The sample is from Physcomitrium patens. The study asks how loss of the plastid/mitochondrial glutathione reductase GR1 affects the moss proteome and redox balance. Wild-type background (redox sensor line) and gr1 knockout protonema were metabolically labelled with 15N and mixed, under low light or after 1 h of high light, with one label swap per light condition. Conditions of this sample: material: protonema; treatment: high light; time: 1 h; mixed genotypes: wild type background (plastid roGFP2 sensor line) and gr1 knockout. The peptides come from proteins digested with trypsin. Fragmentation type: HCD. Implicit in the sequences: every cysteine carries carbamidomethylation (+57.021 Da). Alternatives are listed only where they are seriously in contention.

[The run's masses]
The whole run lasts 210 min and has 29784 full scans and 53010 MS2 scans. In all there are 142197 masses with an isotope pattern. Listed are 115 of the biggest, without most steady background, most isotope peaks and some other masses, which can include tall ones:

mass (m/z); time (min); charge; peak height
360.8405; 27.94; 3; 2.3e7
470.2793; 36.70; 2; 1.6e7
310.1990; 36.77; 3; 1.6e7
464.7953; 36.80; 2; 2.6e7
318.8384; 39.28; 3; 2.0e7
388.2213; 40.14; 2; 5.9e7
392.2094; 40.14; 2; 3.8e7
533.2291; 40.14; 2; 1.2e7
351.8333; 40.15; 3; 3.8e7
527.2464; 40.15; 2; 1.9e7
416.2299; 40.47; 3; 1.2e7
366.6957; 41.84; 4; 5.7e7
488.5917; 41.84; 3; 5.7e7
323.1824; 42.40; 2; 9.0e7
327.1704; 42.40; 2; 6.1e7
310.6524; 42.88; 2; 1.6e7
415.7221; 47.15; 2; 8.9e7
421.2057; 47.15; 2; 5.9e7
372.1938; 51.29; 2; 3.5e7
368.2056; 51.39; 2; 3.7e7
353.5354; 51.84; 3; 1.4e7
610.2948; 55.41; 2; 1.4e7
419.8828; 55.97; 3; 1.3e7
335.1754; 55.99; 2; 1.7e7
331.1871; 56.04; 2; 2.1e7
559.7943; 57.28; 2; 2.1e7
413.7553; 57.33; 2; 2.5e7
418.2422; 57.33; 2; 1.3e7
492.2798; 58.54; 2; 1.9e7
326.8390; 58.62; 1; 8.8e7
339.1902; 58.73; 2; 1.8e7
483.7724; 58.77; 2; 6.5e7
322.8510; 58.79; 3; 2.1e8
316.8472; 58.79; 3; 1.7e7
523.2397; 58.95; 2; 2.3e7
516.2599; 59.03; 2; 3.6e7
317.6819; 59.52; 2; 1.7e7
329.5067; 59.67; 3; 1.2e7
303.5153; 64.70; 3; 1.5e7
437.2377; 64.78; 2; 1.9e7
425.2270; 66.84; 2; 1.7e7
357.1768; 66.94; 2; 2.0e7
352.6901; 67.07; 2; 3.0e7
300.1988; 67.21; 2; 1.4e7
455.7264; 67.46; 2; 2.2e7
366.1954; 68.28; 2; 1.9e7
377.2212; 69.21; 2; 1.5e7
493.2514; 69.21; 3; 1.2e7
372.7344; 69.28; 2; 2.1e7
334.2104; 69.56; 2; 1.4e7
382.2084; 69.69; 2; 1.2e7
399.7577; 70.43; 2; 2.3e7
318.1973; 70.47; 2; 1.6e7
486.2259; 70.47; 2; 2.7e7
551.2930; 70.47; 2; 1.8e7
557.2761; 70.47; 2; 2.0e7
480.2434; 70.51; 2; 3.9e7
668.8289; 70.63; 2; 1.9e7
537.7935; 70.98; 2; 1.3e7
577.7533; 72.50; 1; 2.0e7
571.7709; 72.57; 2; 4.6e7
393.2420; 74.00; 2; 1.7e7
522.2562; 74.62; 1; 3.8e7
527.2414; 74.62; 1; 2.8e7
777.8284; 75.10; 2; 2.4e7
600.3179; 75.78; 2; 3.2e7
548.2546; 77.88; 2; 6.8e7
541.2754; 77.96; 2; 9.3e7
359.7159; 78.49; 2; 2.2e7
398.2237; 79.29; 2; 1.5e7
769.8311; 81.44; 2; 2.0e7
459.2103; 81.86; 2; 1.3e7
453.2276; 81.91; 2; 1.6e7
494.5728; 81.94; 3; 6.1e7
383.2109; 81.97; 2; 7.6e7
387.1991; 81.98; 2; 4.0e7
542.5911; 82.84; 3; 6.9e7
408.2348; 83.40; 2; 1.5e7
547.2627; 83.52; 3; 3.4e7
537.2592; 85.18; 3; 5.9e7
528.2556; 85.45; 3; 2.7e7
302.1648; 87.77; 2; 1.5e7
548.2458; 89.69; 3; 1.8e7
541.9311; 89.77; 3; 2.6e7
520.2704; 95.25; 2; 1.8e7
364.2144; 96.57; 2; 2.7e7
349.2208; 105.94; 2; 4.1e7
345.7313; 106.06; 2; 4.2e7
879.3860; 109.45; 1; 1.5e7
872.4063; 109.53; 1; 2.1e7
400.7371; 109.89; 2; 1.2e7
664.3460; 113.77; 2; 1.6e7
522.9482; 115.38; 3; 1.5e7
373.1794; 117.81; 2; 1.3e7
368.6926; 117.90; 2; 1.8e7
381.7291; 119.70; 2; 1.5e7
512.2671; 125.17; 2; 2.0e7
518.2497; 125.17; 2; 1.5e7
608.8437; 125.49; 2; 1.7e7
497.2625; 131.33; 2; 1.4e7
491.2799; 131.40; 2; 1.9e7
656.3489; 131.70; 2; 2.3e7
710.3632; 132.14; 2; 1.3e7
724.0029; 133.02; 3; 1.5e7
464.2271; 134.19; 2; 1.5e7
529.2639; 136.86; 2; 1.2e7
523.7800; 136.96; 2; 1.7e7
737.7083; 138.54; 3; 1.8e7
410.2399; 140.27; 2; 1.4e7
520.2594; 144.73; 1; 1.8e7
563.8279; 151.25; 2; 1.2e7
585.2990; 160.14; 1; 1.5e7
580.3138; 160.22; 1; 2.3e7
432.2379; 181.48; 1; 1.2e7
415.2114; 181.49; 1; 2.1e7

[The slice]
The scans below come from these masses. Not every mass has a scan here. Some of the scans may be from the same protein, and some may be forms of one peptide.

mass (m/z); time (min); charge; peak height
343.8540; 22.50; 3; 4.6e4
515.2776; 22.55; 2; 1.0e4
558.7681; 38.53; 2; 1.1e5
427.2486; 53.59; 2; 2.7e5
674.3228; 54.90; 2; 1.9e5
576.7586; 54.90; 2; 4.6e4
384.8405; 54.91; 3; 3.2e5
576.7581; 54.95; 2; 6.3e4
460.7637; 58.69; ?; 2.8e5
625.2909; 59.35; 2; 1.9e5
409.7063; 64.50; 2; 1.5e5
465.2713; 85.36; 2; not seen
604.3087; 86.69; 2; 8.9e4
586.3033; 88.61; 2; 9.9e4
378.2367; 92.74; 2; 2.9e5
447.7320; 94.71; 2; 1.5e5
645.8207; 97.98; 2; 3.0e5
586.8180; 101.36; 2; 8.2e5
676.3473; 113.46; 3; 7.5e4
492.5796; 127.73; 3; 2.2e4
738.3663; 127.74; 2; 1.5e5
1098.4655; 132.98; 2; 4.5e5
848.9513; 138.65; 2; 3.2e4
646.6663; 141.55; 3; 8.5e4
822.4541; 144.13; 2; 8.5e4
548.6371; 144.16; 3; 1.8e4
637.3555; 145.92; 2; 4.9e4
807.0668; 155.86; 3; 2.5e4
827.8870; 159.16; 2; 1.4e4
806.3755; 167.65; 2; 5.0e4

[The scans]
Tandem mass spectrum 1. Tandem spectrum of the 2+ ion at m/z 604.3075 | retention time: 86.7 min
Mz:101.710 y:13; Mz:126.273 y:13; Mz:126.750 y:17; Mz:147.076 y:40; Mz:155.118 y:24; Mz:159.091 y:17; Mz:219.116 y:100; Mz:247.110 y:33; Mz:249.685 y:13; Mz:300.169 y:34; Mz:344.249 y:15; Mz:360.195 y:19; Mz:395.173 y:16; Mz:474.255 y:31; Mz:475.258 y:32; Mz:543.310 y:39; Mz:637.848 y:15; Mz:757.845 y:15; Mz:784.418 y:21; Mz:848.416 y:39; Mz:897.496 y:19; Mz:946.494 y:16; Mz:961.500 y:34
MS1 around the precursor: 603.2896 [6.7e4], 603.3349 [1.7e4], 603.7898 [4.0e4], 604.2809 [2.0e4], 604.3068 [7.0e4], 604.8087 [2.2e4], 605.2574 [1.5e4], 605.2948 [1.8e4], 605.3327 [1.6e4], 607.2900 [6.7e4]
Peak assignments: 543.310 y5, 848.416 y8 +SM(+15.99)A, 961.500 y9 +L, 247.110 b2 +M(+15.99)V, 360.195 b3 +L, 784.418 y8-64, 897.496 y9-64, 219.116 a2
Suggested sequence: M(+15.99)VLSM(+15.99)APGLEK - probable
From: sulfate adenylyltransferase (LOC112273519, A0A2K1IUZ1)

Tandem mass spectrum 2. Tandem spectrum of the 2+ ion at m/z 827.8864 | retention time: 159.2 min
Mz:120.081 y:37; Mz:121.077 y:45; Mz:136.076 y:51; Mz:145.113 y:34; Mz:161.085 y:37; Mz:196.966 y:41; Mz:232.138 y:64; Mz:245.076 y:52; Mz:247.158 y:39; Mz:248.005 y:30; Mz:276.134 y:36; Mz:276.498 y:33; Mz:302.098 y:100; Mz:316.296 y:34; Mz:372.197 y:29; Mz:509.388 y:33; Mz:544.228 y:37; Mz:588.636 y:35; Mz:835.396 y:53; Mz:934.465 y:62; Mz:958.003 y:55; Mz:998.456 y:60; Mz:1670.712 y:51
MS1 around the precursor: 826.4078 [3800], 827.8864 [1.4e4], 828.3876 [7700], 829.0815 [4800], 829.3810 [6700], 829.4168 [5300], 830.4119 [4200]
Peak assignments: 232.138 y2 +GR, 835.396 y7, 998.456 y8 +Y, 245.076 b2 +DE, 302.098 b3 +G, 544.228 b5 +LE, 934.465 y8-64, 136.076 imm Y
Suggested sequence: DEGLELYEDM(+15.99)VLGR - probable
From: Pyruvate dehydrogenase E1 component subunit alpha (PHYPA_012333, A0A2K1K265)

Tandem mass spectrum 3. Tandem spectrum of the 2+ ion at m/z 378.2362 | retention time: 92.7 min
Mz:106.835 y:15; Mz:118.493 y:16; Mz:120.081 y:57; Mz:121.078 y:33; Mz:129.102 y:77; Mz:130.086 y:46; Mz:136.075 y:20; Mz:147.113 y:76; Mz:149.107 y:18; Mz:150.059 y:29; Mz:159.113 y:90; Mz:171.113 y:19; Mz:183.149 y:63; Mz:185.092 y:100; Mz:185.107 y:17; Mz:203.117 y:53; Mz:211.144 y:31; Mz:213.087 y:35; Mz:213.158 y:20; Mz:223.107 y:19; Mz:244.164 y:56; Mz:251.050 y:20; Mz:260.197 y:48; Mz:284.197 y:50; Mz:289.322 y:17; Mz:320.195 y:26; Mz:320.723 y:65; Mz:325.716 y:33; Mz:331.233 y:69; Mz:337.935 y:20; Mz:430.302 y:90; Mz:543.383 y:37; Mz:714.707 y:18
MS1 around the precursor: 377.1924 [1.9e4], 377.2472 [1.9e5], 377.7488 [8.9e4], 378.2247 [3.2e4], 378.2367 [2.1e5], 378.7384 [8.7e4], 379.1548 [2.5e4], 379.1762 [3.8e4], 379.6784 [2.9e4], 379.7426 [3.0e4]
Peak assignments: 147.113 y1 +K, 260.197 y2 +L, 331.233 y3 +A, 430.302 y4 +V, 543.383 y5 +I, 320.723 y6^2 +P, 213.087 b2 +DP, 129.102 y1-18, 130.086 y1-17, 185.092 a2, 171.113 internal-VA, 183.149 internal-PI-28, 211.144 internal-PI, 213.158 internal-IV, 284.197 internal-IVA
Suggested sequence: DPIVALK - confident
From: Pyruvate dehydrogenase E1 component subunit alpha (PHYPA_012333, A0A2K1K265)

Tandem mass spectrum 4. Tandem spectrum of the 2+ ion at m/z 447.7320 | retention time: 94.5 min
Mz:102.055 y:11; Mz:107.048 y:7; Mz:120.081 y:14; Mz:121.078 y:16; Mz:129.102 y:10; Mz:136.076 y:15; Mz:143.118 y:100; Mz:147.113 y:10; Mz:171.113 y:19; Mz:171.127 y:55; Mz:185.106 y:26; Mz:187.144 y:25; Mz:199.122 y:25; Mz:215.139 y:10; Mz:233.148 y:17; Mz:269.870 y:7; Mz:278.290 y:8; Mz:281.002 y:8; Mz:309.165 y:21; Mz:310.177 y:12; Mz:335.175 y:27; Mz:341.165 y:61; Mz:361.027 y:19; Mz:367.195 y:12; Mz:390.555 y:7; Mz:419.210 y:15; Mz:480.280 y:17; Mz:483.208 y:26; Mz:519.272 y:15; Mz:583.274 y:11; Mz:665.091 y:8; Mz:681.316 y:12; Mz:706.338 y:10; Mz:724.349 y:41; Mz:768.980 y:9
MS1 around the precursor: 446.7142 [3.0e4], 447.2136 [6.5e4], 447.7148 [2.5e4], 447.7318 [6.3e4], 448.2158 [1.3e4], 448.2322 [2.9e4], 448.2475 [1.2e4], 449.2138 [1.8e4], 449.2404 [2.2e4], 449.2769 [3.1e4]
Peak assignments: 147.113 y1 +K, 310.177 y2 +Y, 367.195 y3 +G, 480.280 y4 +L, 724.349 y6 +ED, 171.113 b2 +GL, 129.102 y1-18, 706.338 y6-18, 143.118 a2, 102.055 imm E, 136.076 imm Y
Suggested sequence: GLEDLGYK - confident
From: MGS-like domain-containing protein (LOC112289726, A0A2K1JS14)

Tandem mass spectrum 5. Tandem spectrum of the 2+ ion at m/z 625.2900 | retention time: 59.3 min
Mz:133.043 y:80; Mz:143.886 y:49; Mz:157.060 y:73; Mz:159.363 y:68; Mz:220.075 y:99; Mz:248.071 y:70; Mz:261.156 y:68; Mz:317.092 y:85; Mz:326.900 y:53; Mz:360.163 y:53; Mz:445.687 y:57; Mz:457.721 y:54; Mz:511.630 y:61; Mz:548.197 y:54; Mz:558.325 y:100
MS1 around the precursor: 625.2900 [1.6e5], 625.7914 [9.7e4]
Peak assignments: 261.156 y2 +NK, 558.325 y5 +PTV, 248.071 b2 +CS, 317.092 b3-18, 133.043 a1, 220.075 a2
Suggested sequence: CSSLDEPTVNK - probable
From: Uncharacterized protein (LOC112277494, A9TVZ4)

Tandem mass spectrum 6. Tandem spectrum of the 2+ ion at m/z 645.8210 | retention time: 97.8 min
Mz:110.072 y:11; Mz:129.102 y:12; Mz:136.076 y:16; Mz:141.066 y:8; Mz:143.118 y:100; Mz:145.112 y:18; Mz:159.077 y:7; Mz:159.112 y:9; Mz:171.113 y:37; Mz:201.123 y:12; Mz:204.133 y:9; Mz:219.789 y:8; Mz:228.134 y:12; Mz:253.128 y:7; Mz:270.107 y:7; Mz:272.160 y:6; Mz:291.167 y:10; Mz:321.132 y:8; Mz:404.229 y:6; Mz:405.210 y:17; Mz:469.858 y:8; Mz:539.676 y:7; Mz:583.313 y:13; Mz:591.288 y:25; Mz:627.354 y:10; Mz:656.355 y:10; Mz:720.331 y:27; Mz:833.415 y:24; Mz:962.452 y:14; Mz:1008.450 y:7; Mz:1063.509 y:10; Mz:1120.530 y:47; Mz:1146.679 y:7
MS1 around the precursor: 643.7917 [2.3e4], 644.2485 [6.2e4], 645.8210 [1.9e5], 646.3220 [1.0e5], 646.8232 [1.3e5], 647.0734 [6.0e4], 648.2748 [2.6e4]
Peak assignments: 204.133 y2 +GK, 291.167 y3 +S, 405.210 y4 +N, 591.288 y5 +W, 720.331 y6 +E, 833.415 y7 +I, 962.452 y8 +E, 1063.509 y9 +T, 1120.530 y10 +G, 171.113 b2 +AV, 228.134 b3 +G, 129.102 y1-18, 143.118 a2, 141.066 internal-GT-18, 159.077 internal-GT
Suggested sequence: AVGTEIEWNSGK - confident
From: Uncharacterized protein (LOC112277494, A9TVZ4)

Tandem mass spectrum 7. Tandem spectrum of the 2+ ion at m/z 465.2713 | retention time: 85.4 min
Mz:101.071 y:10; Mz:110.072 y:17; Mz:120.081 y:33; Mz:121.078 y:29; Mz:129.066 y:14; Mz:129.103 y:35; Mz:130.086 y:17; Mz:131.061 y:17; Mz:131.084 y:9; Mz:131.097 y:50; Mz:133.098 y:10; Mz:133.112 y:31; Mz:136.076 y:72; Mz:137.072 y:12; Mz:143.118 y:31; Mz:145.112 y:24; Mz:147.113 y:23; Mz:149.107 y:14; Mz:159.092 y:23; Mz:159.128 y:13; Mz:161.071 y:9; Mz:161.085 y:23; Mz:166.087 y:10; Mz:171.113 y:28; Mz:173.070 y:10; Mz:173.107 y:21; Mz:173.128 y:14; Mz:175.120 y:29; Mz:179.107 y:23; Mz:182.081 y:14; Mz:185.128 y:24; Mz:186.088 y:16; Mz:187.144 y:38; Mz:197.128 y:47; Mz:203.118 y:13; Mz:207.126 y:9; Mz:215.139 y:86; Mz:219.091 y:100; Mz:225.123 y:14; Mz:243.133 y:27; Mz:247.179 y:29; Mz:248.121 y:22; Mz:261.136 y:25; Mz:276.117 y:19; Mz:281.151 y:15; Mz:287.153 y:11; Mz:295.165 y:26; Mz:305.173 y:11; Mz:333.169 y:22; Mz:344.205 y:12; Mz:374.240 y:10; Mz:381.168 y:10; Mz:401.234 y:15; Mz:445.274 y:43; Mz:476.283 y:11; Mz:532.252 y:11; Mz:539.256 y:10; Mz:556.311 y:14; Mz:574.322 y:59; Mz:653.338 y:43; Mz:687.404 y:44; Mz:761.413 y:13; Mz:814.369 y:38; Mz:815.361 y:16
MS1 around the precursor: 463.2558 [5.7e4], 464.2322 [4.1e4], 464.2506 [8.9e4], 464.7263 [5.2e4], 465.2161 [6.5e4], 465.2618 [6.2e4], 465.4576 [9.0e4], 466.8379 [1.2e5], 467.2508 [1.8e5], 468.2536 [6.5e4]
Peak assignments: 147.113 y1 +K, 374.240 y3 +NL, 445.274 y4 +A, 574.322 y5 +E, 687.404 y6 +I, 344.205 y6^2, 243.133 b2 +EI, 129.103 y1-18, 130.086 y1-17, 556.311 y5-18, 225.123 b2-18, 215.139 a2
Suggested sequence: EIIEANLK - confident
From: Thioredoxin reductase (LOC112276002, A9U311)

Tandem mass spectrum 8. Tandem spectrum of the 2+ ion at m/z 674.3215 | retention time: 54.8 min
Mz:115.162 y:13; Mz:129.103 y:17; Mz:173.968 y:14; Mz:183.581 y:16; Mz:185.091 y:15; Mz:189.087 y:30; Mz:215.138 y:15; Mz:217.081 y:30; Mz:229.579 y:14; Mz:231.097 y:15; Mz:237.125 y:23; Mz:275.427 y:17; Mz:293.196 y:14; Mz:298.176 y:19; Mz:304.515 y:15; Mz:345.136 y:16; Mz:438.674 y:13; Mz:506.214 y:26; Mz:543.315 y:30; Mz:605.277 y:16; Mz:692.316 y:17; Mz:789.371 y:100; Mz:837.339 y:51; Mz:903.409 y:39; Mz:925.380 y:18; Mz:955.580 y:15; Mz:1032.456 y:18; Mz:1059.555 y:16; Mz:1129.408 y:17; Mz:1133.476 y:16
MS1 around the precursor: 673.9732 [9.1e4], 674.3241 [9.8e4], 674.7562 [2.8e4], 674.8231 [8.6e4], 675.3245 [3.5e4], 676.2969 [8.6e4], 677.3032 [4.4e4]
Peak assignments: 506.214 y4, 605.277 y5 +V, 692.316 y6 +S, 789.371 y7 +P, 903.409 y8 +N, 1032.456 y9 +E, 215.138 b2 +IT, 298.176 b3-18
Suggested sequence: ITTENPSVGNCR - confident
From: X8 domain-containing protein (LOC112275017, A9T438)

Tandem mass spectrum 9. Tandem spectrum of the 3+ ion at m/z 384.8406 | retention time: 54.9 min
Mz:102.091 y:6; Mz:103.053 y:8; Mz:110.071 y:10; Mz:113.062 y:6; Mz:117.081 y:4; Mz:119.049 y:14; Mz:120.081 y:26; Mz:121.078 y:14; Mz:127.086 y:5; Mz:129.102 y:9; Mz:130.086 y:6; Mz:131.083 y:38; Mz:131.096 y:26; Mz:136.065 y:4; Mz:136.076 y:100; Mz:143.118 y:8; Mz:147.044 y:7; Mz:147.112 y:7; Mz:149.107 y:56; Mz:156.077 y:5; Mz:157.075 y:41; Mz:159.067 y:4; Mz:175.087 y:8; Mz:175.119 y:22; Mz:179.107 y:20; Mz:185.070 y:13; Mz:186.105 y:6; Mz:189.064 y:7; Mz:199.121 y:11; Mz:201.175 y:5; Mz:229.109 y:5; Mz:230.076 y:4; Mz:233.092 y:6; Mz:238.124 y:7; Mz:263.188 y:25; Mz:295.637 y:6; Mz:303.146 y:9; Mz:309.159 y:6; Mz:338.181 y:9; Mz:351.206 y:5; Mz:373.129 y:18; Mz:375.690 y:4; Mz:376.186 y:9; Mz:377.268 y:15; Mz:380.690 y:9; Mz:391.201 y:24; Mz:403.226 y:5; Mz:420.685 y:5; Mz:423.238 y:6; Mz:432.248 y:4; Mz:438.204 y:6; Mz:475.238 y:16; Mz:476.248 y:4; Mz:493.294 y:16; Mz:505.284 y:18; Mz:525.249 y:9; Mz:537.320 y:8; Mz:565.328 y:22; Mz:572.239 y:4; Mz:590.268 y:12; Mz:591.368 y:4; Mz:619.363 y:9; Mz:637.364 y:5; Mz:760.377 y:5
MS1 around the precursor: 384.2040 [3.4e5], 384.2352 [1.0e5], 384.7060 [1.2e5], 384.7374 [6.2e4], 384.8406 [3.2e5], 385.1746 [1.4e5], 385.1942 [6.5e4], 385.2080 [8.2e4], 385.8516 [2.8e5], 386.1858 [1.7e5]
Peak assignments: 175.119 y1 +R, 338.181 y2 +Y, 475.238 y3 +H, 238.124 y3^2, 590.268 y4 +D, 295.637 y4^2, 760.377 y6 +GL, 380.690 y6^2, 438.204 y7^2 +D, 110.071 imm H, 136.076 imm Y
Suggested sequence: YNDGLDHYR - confident
From: sulfate adenylyltransferase (LOC112273519, A0A2K1IUZ1)

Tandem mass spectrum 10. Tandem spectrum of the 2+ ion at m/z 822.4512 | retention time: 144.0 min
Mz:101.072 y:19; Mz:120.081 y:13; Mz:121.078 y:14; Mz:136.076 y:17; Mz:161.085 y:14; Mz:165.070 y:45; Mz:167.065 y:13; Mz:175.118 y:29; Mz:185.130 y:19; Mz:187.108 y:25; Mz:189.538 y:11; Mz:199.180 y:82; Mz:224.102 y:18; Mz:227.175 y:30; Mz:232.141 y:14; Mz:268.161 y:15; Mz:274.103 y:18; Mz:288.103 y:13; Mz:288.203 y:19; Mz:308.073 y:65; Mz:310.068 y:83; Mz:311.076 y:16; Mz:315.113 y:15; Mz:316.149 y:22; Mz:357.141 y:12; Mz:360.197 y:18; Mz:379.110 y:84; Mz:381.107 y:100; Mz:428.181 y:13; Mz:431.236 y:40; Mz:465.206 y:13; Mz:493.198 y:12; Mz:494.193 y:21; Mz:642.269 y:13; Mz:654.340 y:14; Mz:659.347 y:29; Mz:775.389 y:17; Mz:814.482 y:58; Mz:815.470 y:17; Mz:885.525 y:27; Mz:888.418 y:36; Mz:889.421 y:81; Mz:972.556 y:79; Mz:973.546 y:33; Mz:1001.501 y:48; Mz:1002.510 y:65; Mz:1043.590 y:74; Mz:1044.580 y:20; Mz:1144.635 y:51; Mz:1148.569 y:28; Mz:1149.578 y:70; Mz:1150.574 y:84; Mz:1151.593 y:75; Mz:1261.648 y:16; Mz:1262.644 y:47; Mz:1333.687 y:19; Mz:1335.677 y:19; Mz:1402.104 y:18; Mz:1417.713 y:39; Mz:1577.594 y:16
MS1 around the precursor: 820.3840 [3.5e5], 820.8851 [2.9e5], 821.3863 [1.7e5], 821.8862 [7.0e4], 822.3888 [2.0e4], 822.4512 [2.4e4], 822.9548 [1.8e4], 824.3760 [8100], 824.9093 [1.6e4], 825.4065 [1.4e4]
Peak assignments: 175.118 y1 +R, 288.203 y2 +L, 814.482 y8, 885.525 y9 +A, 972.556 y10 +S, 1043.590 y11 +A, 1144.635 y12 +T, 1417.713 y15 +SDA, 227.175 b2 +LI, 1001.501 b12, 654.340 b7-18, 199.180 a2, 274.103 internal-SDA, 316.149 internal-ISD
Suggested sequence: LISDATASAGGGLIELR - confident
From: Prohibitin (LOC112285744, A9U1A6)

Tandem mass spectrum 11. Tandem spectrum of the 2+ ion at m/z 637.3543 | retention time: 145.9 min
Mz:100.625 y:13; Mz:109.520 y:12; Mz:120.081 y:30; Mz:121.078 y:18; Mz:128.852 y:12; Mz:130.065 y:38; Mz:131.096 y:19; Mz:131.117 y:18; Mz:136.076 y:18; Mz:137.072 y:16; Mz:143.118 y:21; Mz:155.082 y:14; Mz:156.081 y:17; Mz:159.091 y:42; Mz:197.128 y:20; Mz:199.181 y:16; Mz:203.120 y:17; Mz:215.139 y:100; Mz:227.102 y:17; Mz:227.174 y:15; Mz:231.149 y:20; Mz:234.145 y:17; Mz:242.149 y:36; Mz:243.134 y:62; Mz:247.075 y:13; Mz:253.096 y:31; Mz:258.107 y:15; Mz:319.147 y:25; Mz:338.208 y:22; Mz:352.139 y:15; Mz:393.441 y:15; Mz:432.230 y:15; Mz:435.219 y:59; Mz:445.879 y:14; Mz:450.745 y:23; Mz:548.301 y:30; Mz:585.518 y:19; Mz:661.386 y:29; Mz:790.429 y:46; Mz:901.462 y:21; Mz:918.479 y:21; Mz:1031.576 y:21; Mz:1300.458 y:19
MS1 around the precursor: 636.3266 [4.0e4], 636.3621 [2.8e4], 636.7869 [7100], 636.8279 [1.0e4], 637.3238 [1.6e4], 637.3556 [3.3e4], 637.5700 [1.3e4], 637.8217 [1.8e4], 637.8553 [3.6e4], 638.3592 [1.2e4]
Peak assignments: 234.145 y2 +SK, 435.219 y4 +SN, 548.301 y5 +I, 661.386 y6 +L, 790.429 y7 +E, 918.479 y8 +Q, 1031.576 y9 +L, 243.134 b2 +EL, 901.462 y8-17, 450.745 y8-18^2, 338.208 b3-18, 215.139 a2, 199.181 internal-LL-28, 227.174 internal-LL, 242.149 internal-LQ, 258.107 internal-QE
Suggested sequence: ELLQELISNSK - confident
From: 26S proteasome non-ATPase regulatory subunit 2 homolog (LOC112272641, A0A2K1IZ44)

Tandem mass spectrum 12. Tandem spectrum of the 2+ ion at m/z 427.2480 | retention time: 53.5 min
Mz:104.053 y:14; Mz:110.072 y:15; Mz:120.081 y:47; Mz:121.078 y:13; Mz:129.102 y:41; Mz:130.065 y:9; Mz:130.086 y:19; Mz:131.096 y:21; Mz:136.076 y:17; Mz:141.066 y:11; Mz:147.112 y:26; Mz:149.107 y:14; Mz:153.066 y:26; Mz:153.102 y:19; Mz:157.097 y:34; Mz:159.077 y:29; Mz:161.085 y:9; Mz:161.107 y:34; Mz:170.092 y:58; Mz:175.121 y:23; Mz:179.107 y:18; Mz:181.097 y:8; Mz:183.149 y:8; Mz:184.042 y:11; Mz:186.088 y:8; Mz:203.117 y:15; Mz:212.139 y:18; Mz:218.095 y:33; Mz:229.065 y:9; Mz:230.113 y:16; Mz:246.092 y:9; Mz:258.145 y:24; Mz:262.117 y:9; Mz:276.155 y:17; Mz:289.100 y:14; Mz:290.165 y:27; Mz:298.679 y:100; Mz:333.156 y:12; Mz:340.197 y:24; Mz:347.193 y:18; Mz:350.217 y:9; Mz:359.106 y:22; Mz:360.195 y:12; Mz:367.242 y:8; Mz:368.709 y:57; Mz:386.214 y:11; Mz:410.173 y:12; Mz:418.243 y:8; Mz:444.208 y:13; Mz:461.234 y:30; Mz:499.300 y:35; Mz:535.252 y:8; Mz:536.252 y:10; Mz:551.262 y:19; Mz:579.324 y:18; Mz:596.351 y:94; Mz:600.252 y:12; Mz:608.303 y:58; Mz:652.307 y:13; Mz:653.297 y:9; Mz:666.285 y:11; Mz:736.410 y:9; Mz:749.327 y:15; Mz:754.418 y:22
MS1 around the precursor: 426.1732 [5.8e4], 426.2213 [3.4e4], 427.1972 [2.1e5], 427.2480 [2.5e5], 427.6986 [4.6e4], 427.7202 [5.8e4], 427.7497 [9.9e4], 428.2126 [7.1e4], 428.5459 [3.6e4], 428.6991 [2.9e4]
Peak assignments: 230.113 y2 +PN, 386.214 y3 +R, 499.300 y4 +L, 596.351 y5 +P, 298.679 y5^2, 754.418 y7 +GT, 157.097 b2 +VG, 258.145 b3 +T, 579.324 y5-17, 290.165 y5-17^2, 340.197 y6-18^2, 736.410 y7-18, 368.709 y7-18^2, 129.102 a2, 418.243 p-18^2, 367.242 internal-PLR
Suggested sequence: VGTPLRPN - confident
From: X8 domain-containing protein (LOC112275017, A9T438)

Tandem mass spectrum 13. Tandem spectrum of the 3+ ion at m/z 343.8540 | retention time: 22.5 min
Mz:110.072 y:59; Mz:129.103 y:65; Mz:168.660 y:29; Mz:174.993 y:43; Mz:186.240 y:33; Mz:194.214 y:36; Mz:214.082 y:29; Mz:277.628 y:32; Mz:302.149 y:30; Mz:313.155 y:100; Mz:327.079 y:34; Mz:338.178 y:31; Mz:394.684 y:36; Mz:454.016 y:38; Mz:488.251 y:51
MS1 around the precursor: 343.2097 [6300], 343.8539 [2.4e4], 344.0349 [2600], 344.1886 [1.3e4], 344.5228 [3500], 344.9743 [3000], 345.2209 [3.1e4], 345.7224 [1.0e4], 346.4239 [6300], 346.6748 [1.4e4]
Peak assignments: 488.251 y4, 313.155 y5^2 +H, 394.684 y6^2 +Y, 338.178 p-17^3, 110.072 imm H
Suggested sequence: KLYHESPR - probable
From: Thioredoxin reductase (LOC112276002, A9U311)

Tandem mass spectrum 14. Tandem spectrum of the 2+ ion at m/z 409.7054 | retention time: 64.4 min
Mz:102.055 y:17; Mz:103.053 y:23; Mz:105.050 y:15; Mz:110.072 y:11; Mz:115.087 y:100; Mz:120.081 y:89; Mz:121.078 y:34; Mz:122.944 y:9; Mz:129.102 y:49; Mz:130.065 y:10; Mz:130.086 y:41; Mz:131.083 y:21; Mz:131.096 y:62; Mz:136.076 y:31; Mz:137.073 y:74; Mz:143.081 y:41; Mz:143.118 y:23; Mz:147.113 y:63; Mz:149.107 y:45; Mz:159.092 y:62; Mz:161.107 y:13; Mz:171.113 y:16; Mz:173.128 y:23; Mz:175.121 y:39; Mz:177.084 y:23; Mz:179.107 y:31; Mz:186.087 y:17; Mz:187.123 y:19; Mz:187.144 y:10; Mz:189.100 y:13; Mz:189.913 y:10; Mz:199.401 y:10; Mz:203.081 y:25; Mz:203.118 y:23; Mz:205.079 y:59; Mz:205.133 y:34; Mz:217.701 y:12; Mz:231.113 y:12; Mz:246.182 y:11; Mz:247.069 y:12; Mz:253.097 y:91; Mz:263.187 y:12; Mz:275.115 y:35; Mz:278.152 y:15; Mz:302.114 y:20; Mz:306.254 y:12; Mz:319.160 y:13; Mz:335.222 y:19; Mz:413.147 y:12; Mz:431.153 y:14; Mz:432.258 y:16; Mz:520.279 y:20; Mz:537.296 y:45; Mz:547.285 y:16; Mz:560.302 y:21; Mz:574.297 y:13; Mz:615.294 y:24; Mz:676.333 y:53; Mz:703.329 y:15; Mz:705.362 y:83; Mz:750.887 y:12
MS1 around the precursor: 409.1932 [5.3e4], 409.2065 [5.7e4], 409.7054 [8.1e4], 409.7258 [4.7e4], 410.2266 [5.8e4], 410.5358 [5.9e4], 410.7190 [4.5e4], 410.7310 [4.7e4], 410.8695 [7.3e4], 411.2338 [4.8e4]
Peak assignments: 147.113 y1 +K, 246.182 y2 +V, 432.258 y3 +W, 547.285 y4 +D, 676.333 y5 +E, 143.081 b2 +AA, 129.102 y1-18, 130.086 y1-17, 115.087 a2, 413.147 internal-EDW-18, 431.153 internal-EDW, 102.055 imm E, 159.092 imm W
Suggested sequence: AAEDWVK - confident
From: X8 domain-containing protein (LOC112275017, A9T438)

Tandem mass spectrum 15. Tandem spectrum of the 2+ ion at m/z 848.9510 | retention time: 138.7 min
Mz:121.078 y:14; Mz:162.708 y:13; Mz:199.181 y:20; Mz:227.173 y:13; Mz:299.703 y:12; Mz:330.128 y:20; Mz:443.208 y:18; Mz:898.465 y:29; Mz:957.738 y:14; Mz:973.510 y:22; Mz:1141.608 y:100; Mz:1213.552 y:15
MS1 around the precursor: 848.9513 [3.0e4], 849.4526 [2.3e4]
Peak assignments: 973.510 y8, 1141.608 y10 +PA, 227.173 b2 +II, 199.181 a2, 330.128 internal-EEA
Suggested sequence: IIEEAPAPNITPEFR - possible
From: Uncharacterized protein (LOC112295470, A0A7I4F8T0), if the peptide is right

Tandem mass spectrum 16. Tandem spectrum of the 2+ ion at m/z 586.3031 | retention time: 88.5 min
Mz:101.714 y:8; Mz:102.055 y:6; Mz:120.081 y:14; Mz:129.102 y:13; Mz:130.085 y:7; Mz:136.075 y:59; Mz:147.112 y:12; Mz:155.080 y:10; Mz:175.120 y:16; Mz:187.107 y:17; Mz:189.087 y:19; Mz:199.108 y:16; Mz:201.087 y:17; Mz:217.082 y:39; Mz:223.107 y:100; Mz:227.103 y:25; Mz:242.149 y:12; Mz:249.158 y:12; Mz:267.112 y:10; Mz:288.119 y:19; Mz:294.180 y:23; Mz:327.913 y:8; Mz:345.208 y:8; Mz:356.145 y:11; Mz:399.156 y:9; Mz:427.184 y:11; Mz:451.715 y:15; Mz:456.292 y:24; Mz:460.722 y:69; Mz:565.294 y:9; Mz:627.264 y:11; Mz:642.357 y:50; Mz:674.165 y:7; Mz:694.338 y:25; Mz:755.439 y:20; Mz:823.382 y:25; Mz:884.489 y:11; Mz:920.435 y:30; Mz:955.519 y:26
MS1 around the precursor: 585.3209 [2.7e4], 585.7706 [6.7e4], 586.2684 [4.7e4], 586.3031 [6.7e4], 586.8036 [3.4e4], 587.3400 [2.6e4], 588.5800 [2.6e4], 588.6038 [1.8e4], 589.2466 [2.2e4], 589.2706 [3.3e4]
Peak assignments: 175.120 y1 +R, 456.292 y4 +PLA, 642.357 y6 +GE, 755.439 y7 +L, 884.489 y8 +E, 955.519 y9 +A, 217.082 b2 +SE, 288.119 b3 +A, 399.156 b4-18, 189.087 a2, 102.055 imm E
Suggested sequence: SEAELGEPLAR - confident
From: 26S proteasome non-ATPase regulatory subunit 2 homolog (LOC112272641, A0A2K1IZ44)

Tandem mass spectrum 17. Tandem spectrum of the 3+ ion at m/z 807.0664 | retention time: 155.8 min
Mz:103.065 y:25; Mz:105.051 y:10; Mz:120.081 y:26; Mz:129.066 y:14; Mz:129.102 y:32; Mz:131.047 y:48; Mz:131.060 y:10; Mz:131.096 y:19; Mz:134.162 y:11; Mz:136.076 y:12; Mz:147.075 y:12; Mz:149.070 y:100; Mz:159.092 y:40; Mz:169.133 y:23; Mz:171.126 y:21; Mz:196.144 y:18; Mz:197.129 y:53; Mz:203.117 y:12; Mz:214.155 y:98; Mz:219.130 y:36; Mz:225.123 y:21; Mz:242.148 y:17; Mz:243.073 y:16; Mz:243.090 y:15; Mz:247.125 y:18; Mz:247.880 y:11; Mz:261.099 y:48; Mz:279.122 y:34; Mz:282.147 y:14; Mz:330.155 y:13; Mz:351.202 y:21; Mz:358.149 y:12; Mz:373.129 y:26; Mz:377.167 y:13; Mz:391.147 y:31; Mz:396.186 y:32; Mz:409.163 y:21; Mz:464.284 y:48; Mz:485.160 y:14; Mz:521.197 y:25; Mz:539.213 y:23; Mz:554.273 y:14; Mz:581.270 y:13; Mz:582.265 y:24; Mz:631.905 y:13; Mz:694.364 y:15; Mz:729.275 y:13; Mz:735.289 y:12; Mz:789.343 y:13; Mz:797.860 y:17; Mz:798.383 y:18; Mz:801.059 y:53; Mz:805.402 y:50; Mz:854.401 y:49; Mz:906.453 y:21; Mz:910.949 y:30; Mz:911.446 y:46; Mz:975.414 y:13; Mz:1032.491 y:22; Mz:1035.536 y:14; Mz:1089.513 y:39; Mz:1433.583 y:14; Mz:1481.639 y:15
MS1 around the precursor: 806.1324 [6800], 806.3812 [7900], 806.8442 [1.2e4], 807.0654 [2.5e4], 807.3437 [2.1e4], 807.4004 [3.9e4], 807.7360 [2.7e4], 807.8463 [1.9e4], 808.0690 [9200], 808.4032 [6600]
Peak assignments: 351.202 y3 +GFK, 464.284 y4 +L, 805.402 y7 +PED, 906.453 y8 +T, 797.860 y14^2, 854.401 y15^2 +L, 910.949 y16^2 +L, 1032.491 y18^2 +GW, 1089.513 y20^2 +GG, 242.148 b2 +QI, 129.102 y1-18, 789.343 y14-17^2, 225.123 b2-17, 282.147 b3-17, 396.186 b5-17, 582.265 b6-17, 694.364 b7-18, 214.155 a2, 801.059 p-18^3, 358.149 internal-GGGW, 120.081 imm F, 159.092 imm W, 911.446 y16^2+i
Suggested sequence: QIGGGWLLQDSDDKTPEDLGFK - probable
From: a variant or close relative of MGS-like domain-containing protein (LOC112289726, A0A2K1JS14)

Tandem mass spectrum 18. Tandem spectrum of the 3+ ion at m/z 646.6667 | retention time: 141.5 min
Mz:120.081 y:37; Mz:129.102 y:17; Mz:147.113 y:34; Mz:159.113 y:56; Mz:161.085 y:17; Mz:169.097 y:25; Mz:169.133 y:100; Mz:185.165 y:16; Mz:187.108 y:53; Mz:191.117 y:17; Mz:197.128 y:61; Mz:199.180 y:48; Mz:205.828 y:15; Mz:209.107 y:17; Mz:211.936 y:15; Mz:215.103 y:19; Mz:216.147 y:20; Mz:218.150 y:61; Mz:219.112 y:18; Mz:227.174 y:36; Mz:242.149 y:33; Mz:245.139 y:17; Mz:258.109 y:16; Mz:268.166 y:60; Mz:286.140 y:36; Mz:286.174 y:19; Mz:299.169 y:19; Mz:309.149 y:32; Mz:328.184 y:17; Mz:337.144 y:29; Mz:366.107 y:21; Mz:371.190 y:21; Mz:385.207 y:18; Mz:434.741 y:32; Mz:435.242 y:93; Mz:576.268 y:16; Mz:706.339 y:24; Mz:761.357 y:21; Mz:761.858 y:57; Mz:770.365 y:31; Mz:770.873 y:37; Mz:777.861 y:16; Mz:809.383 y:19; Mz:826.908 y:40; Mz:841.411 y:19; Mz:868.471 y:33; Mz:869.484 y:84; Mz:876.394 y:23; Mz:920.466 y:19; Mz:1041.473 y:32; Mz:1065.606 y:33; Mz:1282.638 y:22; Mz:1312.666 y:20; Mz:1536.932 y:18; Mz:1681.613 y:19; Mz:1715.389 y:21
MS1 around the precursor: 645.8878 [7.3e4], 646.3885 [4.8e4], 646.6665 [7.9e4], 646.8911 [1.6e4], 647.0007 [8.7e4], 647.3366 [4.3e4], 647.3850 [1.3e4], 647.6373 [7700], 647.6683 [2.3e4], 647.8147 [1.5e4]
Peak assignments: 147.113 y1 +K, 218.150 y2 +A, 841.411 y7, 1041.473 y9 +AE, 1282.638 y11 +LQ, 706.339 y12^2 +E, 770.365 y13^2 +Q, 826.908 y14^2 +L, 187.108 b2 +VS, 286.174 b3 +V, 129.102 y1-18, 576.268 y10-18^2, 761.357 y13-18^2, 761.858 y13-17^2, 169.097 b2-18, 268.166 b3-18, 159.113 a2, 371.190 internal-LQE, 770.873 y13^2+i
Suggested sequence: VSVLQELQAEHDELEAK - confident
From: Uncharacterized protein (LOC112277494, A9TVZ4)

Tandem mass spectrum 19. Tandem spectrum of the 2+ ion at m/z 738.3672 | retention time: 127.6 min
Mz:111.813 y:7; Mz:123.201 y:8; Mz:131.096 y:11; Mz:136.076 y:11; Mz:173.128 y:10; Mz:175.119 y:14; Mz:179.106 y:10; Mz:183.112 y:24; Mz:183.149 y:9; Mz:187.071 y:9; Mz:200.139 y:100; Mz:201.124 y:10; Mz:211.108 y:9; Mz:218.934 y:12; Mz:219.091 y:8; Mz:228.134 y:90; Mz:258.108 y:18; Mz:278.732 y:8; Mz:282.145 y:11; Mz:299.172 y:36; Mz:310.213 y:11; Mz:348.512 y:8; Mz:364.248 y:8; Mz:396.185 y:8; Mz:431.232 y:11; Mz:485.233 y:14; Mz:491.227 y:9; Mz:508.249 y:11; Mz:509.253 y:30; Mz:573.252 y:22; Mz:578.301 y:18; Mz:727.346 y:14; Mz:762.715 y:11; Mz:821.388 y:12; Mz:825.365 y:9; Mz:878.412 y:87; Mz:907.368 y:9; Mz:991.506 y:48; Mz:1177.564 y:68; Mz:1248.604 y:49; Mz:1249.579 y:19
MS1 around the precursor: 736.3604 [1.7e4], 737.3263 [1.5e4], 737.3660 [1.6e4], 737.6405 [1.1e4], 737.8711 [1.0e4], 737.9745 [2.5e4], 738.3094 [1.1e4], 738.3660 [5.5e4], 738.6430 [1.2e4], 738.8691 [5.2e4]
Peak assignments: 175.119 y1 +R, 431.232 y3 +QQ, 578.301 y4 +F, 821.388 y6 +NE, 878.412 y7 +G, 991.506 y8 +I, 1177.564 y10 +GE, 1248.604 y11 +A, 228.134 b2 +NL, 299.172 b3 +A, 485.233 b5 +GE, 211.108 b2-17, 282.145 b3-17, 200.139 a2, 187.071 internal-GE, 258.108 internal-AGE
Suggested sequence: NLAGEIGNEFQQR - confident
From: 26S proteasome non-ATPase regulatory subunit 2 homolog (LOC112272641, A0A2K1IZ44)

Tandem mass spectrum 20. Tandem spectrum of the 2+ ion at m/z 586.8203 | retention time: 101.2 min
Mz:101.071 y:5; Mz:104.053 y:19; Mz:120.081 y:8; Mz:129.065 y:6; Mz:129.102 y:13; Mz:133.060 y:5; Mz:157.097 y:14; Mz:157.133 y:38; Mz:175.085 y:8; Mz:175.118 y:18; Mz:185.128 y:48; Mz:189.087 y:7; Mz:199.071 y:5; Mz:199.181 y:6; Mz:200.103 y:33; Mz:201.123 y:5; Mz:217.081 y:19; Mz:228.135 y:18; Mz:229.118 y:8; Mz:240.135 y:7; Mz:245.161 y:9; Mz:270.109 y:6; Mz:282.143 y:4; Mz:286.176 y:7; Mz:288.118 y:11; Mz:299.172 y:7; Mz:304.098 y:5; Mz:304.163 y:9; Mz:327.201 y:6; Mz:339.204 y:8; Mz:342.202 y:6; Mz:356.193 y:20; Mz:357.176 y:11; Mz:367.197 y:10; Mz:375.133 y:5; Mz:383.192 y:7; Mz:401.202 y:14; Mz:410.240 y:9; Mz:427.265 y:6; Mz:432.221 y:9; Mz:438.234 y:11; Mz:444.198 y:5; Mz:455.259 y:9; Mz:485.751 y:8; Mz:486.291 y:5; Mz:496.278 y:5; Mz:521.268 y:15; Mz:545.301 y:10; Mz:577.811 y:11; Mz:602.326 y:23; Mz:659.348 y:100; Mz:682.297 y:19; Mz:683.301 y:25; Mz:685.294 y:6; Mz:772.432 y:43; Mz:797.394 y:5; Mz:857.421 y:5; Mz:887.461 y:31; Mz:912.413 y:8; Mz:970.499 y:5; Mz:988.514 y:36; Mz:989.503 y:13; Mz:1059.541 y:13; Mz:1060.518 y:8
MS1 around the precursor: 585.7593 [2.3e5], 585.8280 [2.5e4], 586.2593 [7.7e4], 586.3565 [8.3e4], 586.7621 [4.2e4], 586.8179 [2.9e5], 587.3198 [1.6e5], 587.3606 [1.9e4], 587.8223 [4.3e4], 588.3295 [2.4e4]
Peak assignments: 175.118 y1 +R, 659.348 y5, 772.432 y6 +I, 988.514 y8 +SE, 1059.541 y9 +A, 185.128 b2 +LA, 401.202 b4 +SE, 970.499 y8-18, 485.751 y8-18^2, 521.268 y9-18^2, 383.192 b4-18, 496.278 b5-18, 157.133 a2, 577.811 p-18^2, 189.087 internal-SE-28, 199.071 internal-SE-18, 217.081 internal-SE, 228.135 internal-LN, 270.109 internal-ASE-18, 288.118 internal-ASE, 356.193 internal-QLN, 101.071 imm Q
Suggested sequence: LASEIEQLNR - likely
From: Kinesin motor domain-containing protein (LOC112286498, A0A2K1L709), if the peptide is right

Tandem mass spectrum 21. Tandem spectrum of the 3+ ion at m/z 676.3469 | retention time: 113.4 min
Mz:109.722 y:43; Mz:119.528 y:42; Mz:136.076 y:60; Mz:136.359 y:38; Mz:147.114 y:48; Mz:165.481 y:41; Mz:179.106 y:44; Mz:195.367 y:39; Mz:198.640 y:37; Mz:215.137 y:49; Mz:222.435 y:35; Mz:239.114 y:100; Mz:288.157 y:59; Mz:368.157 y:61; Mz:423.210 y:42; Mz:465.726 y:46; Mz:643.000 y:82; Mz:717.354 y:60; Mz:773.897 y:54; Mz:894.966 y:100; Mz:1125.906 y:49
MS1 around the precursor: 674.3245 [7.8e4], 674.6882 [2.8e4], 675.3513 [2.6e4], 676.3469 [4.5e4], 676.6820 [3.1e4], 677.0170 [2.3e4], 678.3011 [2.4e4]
Peak assignments: 147.114 y1 +K, 717.354 y13^2, 773.897 y14^2 +L, 894.966 y16^2 +EI, 239.114 b2 +TH, 368.157 b3 +E
Suggested sequence: THEILGMQITDRDEGALK - probable
From: Uncharacterized protein (LOC112277494, A9TVZ4)

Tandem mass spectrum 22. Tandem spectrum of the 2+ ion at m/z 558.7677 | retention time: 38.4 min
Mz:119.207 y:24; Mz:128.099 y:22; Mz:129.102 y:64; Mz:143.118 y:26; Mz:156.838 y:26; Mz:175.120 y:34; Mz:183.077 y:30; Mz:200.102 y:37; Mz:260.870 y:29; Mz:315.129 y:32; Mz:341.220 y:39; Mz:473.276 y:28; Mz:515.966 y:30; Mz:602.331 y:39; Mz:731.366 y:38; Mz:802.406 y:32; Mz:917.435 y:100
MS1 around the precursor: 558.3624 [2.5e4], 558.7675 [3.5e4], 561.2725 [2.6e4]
Peak assignments: 175.120 y1 +R, 473.276 y4 +GIQ, 602.331 y5 +E, 731.366 y6 +E, 802.406 y7 +A, 917.435 y8 +D, 200.102 b2 +AQ, 315.129 b3 +D, 183.077 b2-17
Suggested sequence: AQDAEEGIQR - confident
From: 26S proteasome non-ATPase regulatory subunit 2 homolog (LOC112272641, A0A2K1IZ44)

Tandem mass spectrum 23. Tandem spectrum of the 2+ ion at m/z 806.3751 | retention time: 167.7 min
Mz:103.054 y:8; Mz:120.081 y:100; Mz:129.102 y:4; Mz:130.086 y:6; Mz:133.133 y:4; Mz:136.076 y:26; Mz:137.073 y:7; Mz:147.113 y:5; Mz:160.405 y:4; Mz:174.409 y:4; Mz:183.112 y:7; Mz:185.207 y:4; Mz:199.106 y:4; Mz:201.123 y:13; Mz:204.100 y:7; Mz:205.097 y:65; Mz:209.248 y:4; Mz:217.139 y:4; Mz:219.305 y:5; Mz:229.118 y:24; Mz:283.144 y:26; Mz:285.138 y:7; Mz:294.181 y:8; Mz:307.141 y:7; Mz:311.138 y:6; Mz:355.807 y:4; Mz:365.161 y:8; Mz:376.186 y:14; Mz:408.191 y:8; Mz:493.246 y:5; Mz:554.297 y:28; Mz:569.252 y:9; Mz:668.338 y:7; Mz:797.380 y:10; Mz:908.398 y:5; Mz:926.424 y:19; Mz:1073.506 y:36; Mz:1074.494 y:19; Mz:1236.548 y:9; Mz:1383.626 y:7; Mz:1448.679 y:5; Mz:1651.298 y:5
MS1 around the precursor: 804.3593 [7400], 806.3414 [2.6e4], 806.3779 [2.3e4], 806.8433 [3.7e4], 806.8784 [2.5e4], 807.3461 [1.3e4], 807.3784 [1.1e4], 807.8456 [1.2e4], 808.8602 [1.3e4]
Peak assignments: 147.113 y1 +K, 294.181 y2 +F, 554.297 y4 +PY, 668.338 y5 +N, 797.380 y6 +E, 926.424 y7 +E, 1236.548 y9 +YF, 1383.626 y10 +F, 229.118 b2 +LD, 376.186 b3 +F, 129.102 y1-18, 130.086 y1-17, 201.123 a2, 283.144 internal-FY-28, 311.138 internal-FY, 408.191 internal-PYF, 120.081 imm F, 136.076 imm Y
Suggested sequence: LDFYFEENPYFK - confident
From: Uncharacterized protein (LOC112277494, A9TVZ4)

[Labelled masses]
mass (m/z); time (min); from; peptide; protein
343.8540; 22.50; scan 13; KLYHESPR; Thioredoxin reductase (A9U311)
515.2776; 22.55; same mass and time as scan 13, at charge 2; KLYHESPR; Thioredoxin reductase (A9U311)
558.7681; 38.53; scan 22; AQDAEEGIQR; 26S proteasome non-ATPase regulatory subunit 2 homolog (A0A2K1IZ44)
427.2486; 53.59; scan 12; VGTPLRPN; X8 domain-containing protein (A9T438)
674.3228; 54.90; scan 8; ITTENPSVGNCR; X8 domain-containing protein (A9T438)
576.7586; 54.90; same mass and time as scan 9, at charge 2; YNDGLDHYR; sulfate adenylyltransferase (A0A2K1IUZ1)
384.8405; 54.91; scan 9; YNDGLDHYR; sulfate adenylyltransferase (A0A2K1IUZ1)
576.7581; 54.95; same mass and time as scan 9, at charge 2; YNDGLDHYR; sulfate adenylyltransferase (A0A2K1IUZ1)
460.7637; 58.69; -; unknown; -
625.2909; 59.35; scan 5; CSSLDEPTVNK; Uncharacterized protein (A9TVZ4)
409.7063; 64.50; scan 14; AAEDWVK; X8 domain-containing protein (A9T438)
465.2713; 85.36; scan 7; EIIEANLK; Thioredoxin reductase (A9U311)
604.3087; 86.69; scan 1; M(+15.99)VLSM(+15.99)APGLEK; sulfate adenylyltransferase (A0A2K1IUZ1)
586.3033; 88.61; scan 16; SEAELGEPLAR; 26S proteasome non-ATPase regulatory subunit 2 homolog (A0A2K1IZ44)
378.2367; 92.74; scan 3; DPIVALK; Pyruvate dehydrogenase E1 component subunit alpha (A0A2K1K265)
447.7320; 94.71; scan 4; GLEDLGYK; MGS-like domain-containing protein (A0A2K1JS14)
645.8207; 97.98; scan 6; AVGTEIEWNSGK; Uncharacterized protein (A9TVZ4)
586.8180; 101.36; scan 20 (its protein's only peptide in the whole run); LASEIEQLNR (uncertain); Kinesin motor domain-containing protein (A0A2K1L709), if the peptide is right (rests on one peptide)
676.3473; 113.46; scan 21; THEILGMQITDRDEGALK; Uncharacterized protein (A9TVZ4)
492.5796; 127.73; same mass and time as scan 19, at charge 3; NLAGEIGNEFQQR; 26S proteasome non-ATPase regulatory subunit 2 homolog (A0A2K1IZ44)
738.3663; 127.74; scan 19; NLAGEIGNEFQQR; 26S proteasome non-ATPase regulatory subunit 2 homolog (A0A2K1IZ44)
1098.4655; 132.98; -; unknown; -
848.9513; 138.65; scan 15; IIEEAPAPNITPEFR (uncertain); Uncharacterized protein (A0A7I4F8T0), if the peptide is right
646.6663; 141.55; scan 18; VSVLQELQAEHDELEAK; Uncharacterized protein (A9TVZ4)
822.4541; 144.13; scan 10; LISDATASAGGGLIELR; Prohibitin (A9U1A6)
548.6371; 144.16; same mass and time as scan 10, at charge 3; LISDATASAGGGLIELR; Prohibitin (A9U1A6)
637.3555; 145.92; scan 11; ELLQELISNSK; 26S proteasome non-ATPase regulatory subunit 2 homolog (A0A2K1IZ44)
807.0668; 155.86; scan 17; QIGGGWLLQDSDDKTPEDLGFK; a variant or close relative of MGS-like domain-containing protein (A0A2K1JS14)
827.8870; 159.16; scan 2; DEGLELYEDM(+15.99)VLGR; Pyruvate dehydrogenase E1 component subunit alpha (A0A2K1K265)
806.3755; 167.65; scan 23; LDFYFEENPYFK; Uncharacterized protein (A9TVZ4)

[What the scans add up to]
- Scans 1 and 9: 2 peptides of sulfate adenylyltransferase (LOC112273519, A0A2K1IUZ1). These scans cover residues 249-257 and 404-414 of its 485 residues.
- Scans 2 and 3: 2 peptides of Pyruvate dehydrogenase E1 component subunit alpha (PHYPA_012333, A0A2K1K265). These scans cover residues 150-163 and 415-421 of its 497 residues.
- Scans 4 and 17: 2 peptides of MGS-like domain-containing protein (LOC112289726, A0A2K1JS14) or of its close relatives.
- Scans 5, 6, 18, 21 and 23: 5 peptides of Uncharacterized protein (LOC112277494, A9TVZ4). These scans cover residues 66-82, 149-166, 173-183, 187-198 and 219-230 of its 393 residues.
- Scans 7 and 13: 2 peptides of Thioredoxin reductase (LOC112276002, A9U311). These scans cover residues 479-486 and 566-573 of its 573 residues.
- Scans 8, 12 and 14: 3 peptides of X8 domain-containing protein (LOC112275017, A9T438). These scans cover residues 94-100, 297-304 and 439-450 of its 495 residues.
- Scans 11, 16, 19 and 22: 4 peptides of 26S proteasome non-ATPase regulatory subunit 2 homolog (LOC112272641, A0A2K1IZ44). These scans cover residues 65-74, 165-177, 322-332 and 560-570 of its 903 residues.